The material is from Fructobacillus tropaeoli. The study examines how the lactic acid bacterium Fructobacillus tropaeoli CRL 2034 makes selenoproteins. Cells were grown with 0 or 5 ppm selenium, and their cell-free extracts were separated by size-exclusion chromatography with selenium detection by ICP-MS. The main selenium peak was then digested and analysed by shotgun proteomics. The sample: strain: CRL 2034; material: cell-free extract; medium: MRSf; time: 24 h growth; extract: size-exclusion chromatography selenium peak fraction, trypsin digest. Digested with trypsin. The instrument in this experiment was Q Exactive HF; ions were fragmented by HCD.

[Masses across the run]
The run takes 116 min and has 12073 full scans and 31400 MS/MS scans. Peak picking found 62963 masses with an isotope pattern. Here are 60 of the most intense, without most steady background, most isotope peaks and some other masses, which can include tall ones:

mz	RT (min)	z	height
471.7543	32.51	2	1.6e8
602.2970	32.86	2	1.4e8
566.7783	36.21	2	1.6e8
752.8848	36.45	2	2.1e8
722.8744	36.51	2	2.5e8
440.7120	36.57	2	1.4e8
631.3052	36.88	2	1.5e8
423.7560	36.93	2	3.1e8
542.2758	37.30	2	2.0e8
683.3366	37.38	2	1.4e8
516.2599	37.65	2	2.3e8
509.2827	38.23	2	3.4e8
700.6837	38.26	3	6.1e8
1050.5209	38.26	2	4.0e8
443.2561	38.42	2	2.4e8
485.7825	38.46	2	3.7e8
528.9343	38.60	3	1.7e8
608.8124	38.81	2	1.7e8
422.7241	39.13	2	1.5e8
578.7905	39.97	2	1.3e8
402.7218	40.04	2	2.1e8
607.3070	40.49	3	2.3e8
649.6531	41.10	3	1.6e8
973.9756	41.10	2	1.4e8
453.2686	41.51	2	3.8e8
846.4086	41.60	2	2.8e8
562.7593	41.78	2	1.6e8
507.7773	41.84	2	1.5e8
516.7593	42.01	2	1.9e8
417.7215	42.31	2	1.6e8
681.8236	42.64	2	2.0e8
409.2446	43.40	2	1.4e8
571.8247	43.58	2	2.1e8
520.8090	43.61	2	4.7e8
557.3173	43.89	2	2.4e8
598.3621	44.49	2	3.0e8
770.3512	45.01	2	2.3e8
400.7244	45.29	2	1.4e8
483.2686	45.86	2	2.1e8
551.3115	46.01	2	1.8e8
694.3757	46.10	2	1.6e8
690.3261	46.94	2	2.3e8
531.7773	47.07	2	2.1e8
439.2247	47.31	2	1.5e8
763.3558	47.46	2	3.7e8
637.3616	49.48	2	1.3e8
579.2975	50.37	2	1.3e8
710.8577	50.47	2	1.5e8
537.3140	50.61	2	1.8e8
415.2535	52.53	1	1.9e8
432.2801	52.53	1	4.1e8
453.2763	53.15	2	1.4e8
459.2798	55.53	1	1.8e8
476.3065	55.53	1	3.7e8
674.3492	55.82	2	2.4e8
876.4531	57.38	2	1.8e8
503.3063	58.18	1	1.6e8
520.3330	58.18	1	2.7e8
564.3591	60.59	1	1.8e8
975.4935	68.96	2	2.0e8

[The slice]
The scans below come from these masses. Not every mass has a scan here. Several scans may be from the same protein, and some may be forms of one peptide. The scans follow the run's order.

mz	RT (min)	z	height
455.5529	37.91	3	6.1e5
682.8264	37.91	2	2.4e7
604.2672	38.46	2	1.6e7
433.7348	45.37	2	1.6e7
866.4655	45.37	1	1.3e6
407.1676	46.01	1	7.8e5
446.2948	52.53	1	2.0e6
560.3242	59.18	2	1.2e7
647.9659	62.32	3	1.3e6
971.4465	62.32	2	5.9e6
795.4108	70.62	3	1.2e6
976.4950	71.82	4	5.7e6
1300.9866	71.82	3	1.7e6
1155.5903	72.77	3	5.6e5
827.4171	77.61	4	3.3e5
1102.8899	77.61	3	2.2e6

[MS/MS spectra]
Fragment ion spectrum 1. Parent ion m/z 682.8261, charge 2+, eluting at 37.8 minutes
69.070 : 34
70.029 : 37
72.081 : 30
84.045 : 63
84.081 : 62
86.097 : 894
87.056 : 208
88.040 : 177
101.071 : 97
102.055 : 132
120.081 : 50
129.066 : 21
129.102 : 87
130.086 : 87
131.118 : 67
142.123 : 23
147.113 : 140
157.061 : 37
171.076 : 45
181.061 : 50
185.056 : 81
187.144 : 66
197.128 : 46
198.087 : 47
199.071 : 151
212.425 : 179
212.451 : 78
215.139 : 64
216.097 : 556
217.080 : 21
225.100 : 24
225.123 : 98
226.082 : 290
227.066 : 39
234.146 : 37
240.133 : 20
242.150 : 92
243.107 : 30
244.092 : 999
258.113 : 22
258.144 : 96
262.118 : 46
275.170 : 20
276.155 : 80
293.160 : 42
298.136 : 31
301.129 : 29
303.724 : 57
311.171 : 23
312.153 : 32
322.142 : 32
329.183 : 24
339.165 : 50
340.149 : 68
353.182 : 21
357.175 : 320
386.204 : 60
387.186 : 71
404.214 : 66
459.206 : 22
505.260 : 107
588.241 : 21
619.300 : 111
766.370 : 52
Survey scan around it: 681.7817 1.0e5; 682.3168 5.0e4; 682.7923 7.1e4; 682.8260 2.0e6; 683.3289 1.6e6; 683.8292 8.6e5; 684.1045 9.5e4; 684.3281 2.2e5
Candidates, best first:
- NEIQNFNTQEK, 0.99
From: Aminopeptidase (pepN, A0A3F3H8L1)
Peak identities:
mz,ion
147.113,y1
276.155,y2
404.214,y3
505.260,y4
619.300,y5
766.370,y6
244.092,b2
357.175,b3
129.102,y1-18
130.086,y1-17
258.144,y2-18
386.204,y3-18
387.186,y3-17
226.082,b2-18
227.066,b2-17
339.165,b3-18
340.149,b3-17
87.056,a1
216.097,a2
329.183,a3
242.150,int. IQ
243.107,int. QN
262.118,int. NF
84.045,immonium E-18
84.081,immonium K-17
86.097,immonium L/I
101.071,immonium Q
102.055,immonium E
120.081,immonium F

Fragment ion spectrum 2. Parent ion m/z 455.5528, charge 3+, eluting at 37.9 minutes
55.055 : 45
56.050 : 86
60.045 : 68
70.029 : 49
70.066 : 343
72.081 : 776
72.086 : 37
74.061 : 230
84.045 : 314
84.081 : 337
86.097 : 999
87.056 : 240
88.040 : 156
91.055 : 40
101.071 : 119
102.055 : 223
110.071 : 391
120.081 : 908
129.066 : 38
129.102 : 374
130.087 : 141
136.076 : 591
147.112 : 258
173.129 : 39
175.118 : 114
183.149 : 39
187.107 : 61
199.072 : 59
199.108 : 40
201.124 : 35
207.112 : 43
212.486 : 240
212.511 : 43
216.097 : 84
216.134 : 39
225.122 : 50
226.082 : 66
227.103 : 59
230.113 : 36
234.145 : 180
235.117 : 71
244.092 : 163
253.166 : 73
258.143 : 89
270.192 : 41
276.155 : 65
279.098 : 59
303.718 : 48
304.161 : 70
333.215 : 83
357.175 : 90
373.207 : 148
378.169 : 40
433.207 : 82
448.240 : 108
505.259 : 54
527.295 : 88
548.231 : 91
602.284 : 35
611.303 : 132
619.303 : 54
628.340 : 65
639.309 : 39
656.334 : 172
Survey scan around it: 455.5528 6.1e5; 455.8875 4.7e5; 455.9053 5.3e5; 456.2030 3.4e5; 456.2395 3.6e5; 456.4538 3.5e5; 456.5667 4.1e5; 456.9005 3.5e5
Same neutral mass as scan 1, in a different charge state and at about the same time. The peaks in common include scan 1's b2, b3, y1, y2, y4 and y5.
Candidates, best first:
- NEIQNFNTQEK, 0.99
From: Aminopeptidase (pepN, A0A3F3H8L1)
Peak identities:
mz,ion
147.112,y1
74.061,y1^2
276.155,y2
505.259,y4
619.303,y5
244.092,b2
357.175,b3
129.102,y1-18
130.087,y1-17
258.143,y2-18
226.082,b2-18
87.056,a1
216.097,a2
84.045,immonium E-18
84.081,immonium K-17
86.097,immonium L/I
101.071,immonium Q
102.055,immonium E
120.081,immonium F
Probably co-isolated: LREQEVYDVSK (3+), giving y2 234.145, b2 270.192, y3 333.215, y4 448.240, b4 527.295, y5 611.303, b5 656.334

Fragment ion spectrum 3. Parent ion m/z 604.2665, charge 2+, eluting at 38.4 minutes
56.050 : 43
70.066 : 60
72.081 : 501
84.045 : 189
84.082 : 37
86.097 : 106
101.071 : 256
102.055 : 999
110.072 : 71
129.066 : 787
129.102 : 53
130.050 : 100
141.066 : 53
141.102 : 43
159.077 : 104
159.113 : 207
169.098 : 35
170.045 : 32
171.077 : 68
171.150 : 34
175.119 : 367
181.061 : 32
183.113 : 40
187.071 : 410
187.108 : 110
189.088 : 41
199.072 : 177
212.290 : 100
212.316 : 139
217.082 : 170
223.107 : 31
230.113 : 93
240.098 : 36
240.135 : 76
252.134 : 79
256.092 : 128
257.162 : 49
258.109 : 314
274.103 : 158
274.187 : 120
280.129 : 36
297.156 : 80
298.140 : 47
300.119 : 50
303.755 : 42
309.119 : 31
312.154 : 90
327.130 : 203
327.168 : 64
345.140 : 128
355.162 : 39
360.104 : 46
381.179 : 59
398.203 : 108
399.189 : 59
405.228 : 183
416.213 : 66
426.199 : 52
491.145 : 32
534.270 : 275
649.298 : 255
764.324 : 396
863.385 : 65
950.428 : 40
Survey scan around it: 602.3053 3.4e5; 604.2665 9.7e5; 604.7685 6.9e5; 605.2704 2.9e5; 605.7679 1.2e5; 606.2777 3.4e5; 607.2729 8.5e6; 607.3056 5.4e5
Candidates, best first:
- AGESVDDEMVR, 0.99
From: Aminopeptidase (pepN, A0A3F3H8L1)
Peak identities:
mz,ion
175.119,y1
274.187,y2
405.228,y3
534.270,y4
649.298,y5
764.324,y6
863.385,y7
950.428,y8
129.066,b2
258.109,b3
345.140,b4
257.162,y2-17
240.098,b3-18
327.130,b4-18
426.199,b5-18
101.071,a2
230.113,a3
159.077,int. GE-28
159.113,int. SV-28
169.098,int. SV-18
187.071,int. GE
187.108,int. SV
189.088,int. ES-28
199.072,int. ES-18
217.082,int. ES
256.092,int. GES-18
274.103,int. GES
360.104,int. DDE
491.145,int. DDEM
72.081,immonium V
84.045,immonium E-18
102.055,immonium E

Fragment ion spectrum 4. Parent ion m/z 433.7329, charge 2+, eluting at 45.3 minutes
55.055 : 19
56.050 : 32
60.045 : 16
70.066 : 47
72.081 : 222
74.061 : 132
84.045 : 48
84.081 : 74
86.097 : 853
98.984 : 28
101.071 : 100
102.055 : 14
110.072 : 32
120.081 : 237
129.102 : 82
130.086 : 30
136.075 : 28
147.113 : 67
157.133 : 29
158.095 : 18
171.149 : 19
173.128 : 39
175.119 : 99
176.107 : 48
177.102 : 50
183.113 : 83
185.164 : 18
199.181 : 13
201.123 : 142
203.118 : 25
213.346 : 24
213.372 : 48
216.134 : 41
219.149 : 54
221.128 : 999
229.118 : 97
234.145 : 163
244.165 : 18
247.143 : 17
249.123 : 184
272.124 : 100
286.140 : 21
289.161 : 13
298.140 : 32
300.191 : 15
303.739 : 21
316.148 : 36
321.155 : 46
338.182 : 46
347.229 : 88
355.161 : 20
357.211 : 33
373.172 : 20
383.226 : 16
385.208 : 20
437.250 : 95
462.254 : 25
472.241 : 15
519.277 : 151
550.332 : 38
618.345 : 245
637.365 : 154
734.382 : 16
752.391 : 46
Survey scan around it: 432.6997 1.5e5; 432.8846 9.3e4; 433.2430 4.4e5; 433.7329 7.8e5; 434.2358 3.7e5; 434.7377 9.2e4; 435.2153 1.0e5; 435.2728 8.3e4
Candidates, best first:
- TFVGDLSK, 0.99
From: Aminopeptidase (pepN, A0A3F3H8L1)
Peak identities:
mz,ion
147.113,y1
234.145,y2
347.229,y3
462.254,y4
519.277,y5
618.345,y6
249.123,b2
129.102,y1-18
130.086,y1-17
216.134,y2-18
74.061,a1
221.128,a2
173.128,int. LS-28
183.113,int. LS-18
201.123,int. LS
219.149,int. FV-28
229.118,int. DL
247.143,int. FV
272.124,int. VGD
286.140,int. GDL
298.140,int. DLS-18
316.148,int. DLS
373.172,int. GDLS
385.208,int. VGDL
60.045,immonium S
72.081,immonium V
84.081,immonium K-17
86.097,immonium L/I
120.081,immonium F

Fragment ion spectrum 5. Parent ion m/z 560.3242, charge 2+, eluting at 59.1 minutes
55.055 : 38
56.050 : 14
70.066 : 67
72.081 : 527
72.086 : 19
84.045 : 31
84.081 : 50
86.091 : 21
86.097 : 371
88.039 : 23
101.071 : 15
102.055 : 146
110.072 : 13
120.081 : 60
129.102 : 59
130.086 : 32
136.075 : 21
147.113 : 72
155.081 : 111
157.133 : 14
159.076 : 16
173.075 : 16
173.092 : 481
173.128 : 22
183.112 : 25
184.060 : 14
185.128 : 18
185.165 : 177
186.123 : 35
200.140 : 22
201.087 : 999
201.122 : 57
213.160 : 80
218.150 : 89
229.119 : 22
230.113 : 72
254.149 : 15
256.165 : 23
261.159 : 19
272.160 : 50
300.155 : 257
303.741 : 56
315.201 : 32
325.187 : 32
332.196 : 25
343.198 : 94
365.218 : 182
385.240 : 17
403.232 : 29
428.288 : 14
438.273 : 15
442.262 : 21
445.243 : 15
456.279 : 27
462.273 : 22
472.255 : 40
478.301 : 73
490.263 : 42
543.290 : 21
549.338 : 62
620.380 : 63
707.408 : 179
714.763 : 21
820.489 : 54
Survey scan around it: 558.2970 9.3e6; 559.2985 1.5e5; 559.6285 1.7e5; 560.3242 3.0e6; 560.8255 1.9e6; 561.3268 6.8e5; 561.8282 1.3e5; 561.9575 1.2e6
Candidates, best first:
- AEVLSAALFAK, 0.99
From: Aminopeptidase (pepN, A0A3F3H8L1)
Peak identities:
mz,ion
147.113,y1
218.150,y2
365.218,y3
478.301,y4
549.338,y5
620.380,y6
707.408,y7
820.489,y8
201.087,b2
300.155,b3
129.102,y1-18
130.086,y1-17
200.140,y2-18
201.122,y2-17
173.092,a2
272.160,a3
157.133,int. AL-28
159.076,int. SA
185.128,int. AL
185.165,int. VL-28
213.160,int. VL
229.119,int. EV
230.113,int. SAA
256.165,int. AAL
261.159,int. LF
332.196,int. ALF
343.198,int. LSAA
403.232,int. AALF
72.081,immonium V
84.045,immonium E-18
84.081,immonium K-17
86.097,immonium L/I
102.055,immonium E
120.081,immonium F

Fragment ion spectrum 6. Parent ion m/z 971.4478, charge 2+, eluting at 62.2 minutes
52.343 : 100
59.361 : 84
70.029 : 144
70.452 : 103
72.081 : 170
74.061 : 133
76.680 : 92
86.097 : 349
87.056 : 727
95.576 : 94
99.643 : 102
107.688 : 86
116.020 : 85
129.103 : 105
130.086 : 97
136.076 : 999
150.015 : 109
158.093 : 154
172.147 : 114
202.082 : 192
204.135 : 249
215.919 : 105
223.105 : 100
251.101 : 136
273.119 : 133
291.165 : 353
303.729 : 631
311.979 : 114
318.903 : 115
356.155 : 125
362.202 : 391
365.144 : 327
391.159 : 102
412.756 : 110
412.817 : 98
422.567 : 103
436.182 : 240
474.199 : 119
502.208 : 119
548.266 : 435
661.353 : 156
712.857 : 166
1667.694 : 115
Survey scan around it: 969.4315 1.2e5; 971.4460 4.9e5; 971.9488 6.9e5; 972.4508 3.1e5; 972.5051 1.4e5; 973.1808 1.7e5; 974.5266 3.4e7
Candidates, best first:
- YSNATGDDLWSALGEASGK, 0.90
From: Aminopeptidase (pepN, A0A3F3H8L1)
Peak identities:
mz,ion
204.135,y2
291.165,y3
362.202,y4
548.266,y6
661.353,y7
251.101,b2
365.144,b3
436.182,b4
129.103,y1-18
130.086,y1-17
223.105,a2
202.082,int. SN
273.119,int. SNA
74.061,immonium T
86.097,immonium L/I
87.056,immonium N
136.076,immonium Y

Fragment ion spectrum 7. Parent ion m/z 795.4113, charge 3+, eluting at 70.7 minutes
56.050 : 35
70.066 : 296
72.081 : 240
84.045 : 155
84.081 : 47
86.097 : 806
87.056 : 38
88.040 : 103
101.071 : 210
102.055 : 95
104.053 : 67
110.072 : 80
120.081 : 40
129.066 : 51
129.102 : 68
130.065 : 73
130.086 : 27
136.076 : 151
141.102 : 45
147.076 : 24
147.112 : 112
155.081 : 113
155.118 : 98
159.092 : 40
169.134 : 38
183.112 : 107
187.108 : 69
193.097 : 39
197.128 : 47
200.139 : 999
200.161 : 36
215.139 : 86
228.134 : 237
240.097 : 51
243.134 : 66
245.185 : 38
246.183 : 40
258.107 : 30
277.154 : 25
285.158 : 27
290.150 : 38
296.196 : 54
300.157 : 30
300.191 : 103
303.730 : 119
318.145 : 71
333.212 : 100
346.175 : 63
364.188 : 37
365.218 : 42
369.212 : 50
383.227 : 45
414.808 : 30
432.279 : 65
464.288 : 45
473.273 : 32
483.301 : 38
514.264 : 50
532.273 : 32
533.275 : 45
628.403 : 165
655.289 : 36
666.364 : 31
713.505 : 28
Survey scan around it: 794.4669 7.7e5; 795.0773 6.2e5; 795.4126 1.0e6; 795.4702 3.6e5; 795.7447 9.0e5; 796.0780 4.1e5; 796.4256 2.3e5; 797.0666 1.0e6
Candidates, best first:
- NIGEIMHSWLEQPGYPVVSVK isolated at M+1, 0.70
- something unlisted, 0.30
From: Aminopeptidase (pepN, A0A3F3H8L1), if the peptide is right
Peak identities:
mz,ion
147.112,y1
246.183,y2
333.212,y3
432.279,y4
628.403,y6
473.273,y9^2
228.134,b2
285.158,b3
129.102,y1-18
130.086,y1-17
87.056,a1
200.139,a2
155.081,int. PG
169.134,int. PV-28
187.108,int. VS
197.128,int. PV
215.139,int. EI-28
240.097,int. EQ-18
243.134,int. EI
258.107,int. EQ
296.196,int. PVV
300.157,int. IGE
318.145,int. PGY
383.227,int. PVVS
514.264,int. PGYPV
70.066,immonium P
72.081,immonium V
84.045,immonium E-18
84.081,immonium K-17
86.097,immonium L/I
101.071,immonium Q
102.055,immonium E
104.053,immonium M
110.072,immonium H
136.076,immonium Y
159.092,immonium W

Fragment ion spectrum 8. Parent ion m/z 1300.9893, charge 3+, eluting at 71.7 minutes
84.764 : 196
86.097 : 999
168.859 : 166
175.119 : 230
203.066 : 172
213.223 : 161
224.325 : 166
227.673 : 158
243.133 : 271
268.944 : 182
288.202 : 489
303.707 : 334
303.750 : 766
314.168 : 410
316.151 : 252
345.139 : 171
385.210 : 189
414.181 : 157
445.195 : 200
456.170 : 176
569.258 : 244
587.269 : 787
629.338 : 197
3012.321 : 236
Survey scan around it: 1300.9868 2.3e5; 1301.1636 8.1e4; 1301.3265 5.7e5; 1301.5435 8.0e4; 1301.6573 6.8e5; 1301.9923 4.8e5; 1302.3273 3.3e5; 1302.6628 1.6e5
Candidates, best first:
- SDLEAALVTSQDENQLETLVANYQNADVIKPQDLR, 0.60
- something unlisted, 0.40
From: Aminopeptidase (pepN, A0A3F3H8L1), if the peptide is right
Peak identities:
mz,ion
175.119,y1
288.202,y2
203.066,b2
316.151,b3
445.195,b4
587.269,b6
569.258,b6-18
243.133,int. LE
385.210,int. LEAA
86.097,immonium L/I

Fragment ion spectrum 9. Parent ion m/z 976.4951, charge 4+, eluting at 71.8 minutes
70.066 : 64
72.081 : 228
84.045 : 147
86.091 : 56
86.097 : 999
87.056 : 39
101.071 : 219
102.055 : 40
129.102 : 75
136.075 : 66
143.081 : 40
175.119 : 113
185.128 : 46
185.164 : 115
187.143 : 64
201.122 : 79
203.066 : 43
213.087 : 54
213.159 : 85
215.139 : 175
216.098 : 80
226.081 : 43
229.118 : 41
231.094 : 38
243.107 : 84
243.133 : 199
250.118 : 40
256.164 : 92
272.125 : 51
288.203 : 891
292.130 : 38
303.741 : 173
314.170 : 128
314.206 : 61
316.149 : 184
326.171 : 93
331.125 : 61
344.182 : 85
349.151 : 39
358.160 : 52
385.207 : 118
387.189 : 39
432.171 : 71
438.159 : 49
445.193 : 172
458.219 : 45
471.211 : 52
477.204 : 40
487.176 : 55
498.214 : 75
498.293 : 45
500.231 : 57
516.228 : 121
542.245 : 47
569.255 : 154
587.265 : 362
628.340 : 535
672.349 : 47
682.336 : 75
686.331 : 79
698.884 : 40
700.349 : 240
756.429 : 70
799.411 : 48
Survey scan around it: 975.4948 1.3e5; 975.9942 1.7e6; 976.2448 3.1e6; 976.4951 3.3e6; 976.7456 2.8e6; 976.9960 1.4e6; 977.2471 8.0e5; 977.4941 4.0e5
Candidates, best first:
- SDLEAALVTSQDENQLETLVANYQNADVIKPQDLR isolated at M+2, 0.85
- something unlisted, 0.15
From: Aminopeptidase (pepN, A0A3F3H8L1)
Peak identities:
mz,ion
175.119,y1
288.203,y2
628.340,y5
756.429,y6
698.884,y12^2
203.066,b2
316.149,b3
445.193,b4
516.228,b5
587.265,b6
700.349,b7
799.411,b8
498.214,b5-18
569.255,b6-18
682.336,b7-18
143.081,int. AA
185.128,int. AL
185.164,int. LV-28
187.143,int. TL-28
201.122,int. VT
213.159,int. LV
215.139,int. TL
216.098,int. SQ
229.118,int. DL
243.107,int. NQ
243.133,int. LE
256.164,int. AAL
272.125,int. EAA
292.130,int. YQ
314.170,int. LEA
314.206,int. LVT
326.171,int. LET-18
331.125,int. SQD
344.182,int. LET
349.151,int. ANY
358.160,int. DLE
385.207,int. LEAA
432.171,int. TSQD
477.204,int. ANYQ
487.176,int. QDEN
70.066,immonium P
72.081,immonium V
84.045,immonium E-18
86.097,immonium L/I
87.056,immonium N
101.071,immonium Q
102.055,immonium E
136.075,immonium Y

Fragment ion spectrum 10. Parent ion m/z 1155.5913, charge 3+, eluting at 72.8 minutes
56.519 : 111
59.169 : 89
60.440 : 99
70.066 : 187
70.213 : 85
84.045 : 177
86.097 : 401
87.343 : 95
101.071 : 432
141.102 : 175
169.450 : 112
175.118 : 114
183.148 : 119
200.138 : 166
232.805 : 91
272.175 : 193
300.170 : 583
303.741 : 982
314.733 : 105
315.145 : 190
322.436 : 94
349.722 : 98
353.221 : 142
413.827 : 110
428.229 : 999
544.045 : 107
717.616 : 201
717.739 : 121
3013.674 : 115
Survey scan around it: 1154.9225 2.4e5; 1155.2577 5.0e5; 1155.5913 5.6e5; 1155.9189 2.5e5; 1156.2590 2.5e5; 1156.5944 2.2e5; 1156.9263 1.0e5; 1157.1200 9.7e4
Candidates, best first:
- IWQVPLAASAASAPDLLTTESMDLGDYETLKR isolated at M+2, 0.60
- something unlisted, 0.40
From: Aminopeptidase (pepN, A0A3F3H8L1), if the peptide is right
Peak identities:
mz,ion
175.118,y1
300.170,b2
428.229,b3
200.138,y3-17^2
272.175,a2
315.145,int. WQ
353.221,int. PLAA
70.066,immonium P
84.045,immonium E-18
86.097,immonium L/I
101.071,immonium Q

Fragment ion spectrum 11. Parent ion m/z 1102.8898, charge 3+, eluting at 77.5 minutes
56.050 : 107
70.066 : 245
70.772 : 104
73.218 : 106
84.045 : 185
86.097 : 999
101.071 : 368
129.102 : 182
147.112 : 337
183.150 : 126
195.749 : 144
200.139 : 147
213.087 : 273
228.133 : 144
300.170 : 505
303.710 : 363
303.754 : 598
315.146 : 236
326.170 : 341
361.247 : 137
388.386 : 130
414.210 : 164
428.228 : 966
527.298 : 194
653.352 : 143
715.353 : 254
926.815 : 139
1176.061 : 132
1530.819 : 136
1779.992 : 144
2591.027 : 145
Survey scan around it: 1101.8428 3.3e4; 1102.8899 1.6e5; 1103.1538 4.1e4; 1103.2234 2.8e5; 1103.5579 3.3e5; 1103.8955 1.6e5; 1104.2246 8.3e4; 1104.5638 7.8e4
Candidates, best first:
- IWQVPLAASAASAPDLLTTESMDLGDYETLK, 0.60
- something unlisted, 0.40
From: Aminopeptidase (pepN, A0A3F3H8L1), if the peptide is right
Peak identities:
mz,ion
147.112,y1
361.247,y3
653.352,y5
300.170,b2
428.228,b3
527.298,b4
129.102,y1-18
200.139,int. QV-28
213.087,int. PD
228.133,int. QV
315.146,int. WQ
326.170,int. PDL
70.066,immonium P
84.045,immonium E-18
86.097,immonium L/I
101.071,immonium Q

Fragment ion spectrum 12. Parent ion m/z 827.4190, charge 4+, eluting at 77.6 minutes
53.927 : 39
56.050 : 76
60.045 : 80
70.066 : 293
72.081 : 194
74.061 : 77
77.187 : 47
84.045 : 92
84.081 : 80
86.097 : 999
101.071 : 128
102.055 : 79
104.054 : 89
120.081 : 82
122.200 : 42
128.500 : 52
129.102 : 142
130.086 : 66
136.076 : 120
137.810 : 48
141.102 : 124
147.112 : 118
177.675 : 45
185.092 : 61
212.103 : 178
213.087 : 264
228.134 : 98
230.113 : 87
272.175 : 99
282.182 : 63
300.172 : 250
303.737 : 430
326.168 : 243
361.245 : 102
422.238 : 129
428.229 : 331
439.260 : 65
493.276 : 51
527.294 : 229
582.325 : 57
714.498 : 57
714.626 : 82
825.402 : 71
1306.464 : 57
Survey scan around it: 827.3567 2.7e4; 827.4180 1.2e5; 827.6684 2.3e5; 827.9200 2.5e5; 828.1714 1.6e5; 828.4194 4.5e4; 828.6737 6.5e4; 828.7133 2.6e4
Candidates, best first:
- IWQVPLAASAASAPDLLTTESMDLGDYETLK, 0.60
- something unlisted, 0.40
From: Aminopeptidase (pepN, A0A3F3H8L1), if the peptide is right
Peak identities:
mz,ion
147.112,y1
74.061,y1^2
361.245,y3
825.402,y7
300.172,b2
428.229,b3
527.294,b4
129.102,y1-18
130.086,y1-17
272.175,a2
185.092,int. PD-28
212.103,int. AAS-18
213.087,int. PD
228.134,int. QV
230.113,int. AAS
282.182,int. PLA
60.045,immonium S
70.066,immonium P
72.081,immonium V
84.045,immonium E-18
84.081,immonium K-17
86.097,immonium L/I
101.071,immonium Q
102.055,immonium E
104.054,immonium M
136.076,immonium Y

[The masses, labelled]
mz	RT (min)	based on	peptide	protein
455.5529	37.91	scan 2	NEIQNFNTQEK	pepN
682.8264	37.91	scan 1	NEIQNFNTQEK	pepN
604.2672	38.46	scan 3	AGESVDDEMVR	pepN
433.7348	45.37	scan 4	TFVGDLSK	pepN
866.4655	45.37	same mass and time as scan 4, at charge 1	TFVGDLSK	pepN
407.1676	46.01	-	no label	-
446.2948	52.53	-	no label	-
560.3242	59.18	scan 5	AEVLSAALFAK	pepN
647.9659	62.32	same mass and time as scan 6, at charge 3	YSNATGDDLWSALGEASGK	pepN
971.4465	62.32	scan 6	YSNATGDDLWSALGEASGK	pepN
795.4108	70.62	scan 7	NIGEIMHSWLEQPGYPVVSVK isolated at M+1 (uncertain)	pepN, if the peptide is right
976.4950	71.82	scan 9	SDLEAALVTSQDENQLETLVANYQNADVIKPQDLR isolated at M+2	pepN
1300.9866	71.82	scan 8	SDLEAALVTSQDENQLETLVANYQNADVIKPQDLR (uncertain)	pepN, if the peptide is right
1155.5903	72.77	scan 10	IWQVPLAASAASAPDLLTTESMDLGDYETLKR isolated at M+2 (uncertain)	pepN, if the peptide is right
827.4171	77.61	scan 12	IWQVPLAASAASAPDLLTTESMDLGDYETLK (uncertain)	pepN, if the peptide is right
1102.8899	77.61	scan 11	IWQVPLAASAASAPDLLTTESMDLGDYETLK (uncertain)	pepN, if the peptide is right

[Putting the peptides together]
- Scans 1, 2, 3, 4, 5, 6 and 9: 6 peptides of Aminopeptidase (pepN, A0A3F3H8L1). These scans cover residues 408-426, 610-617, 629-650, 683-693 and 711-745 of its 850 residues. Scans 7, 8, 10, 11 and 12 may belong here too.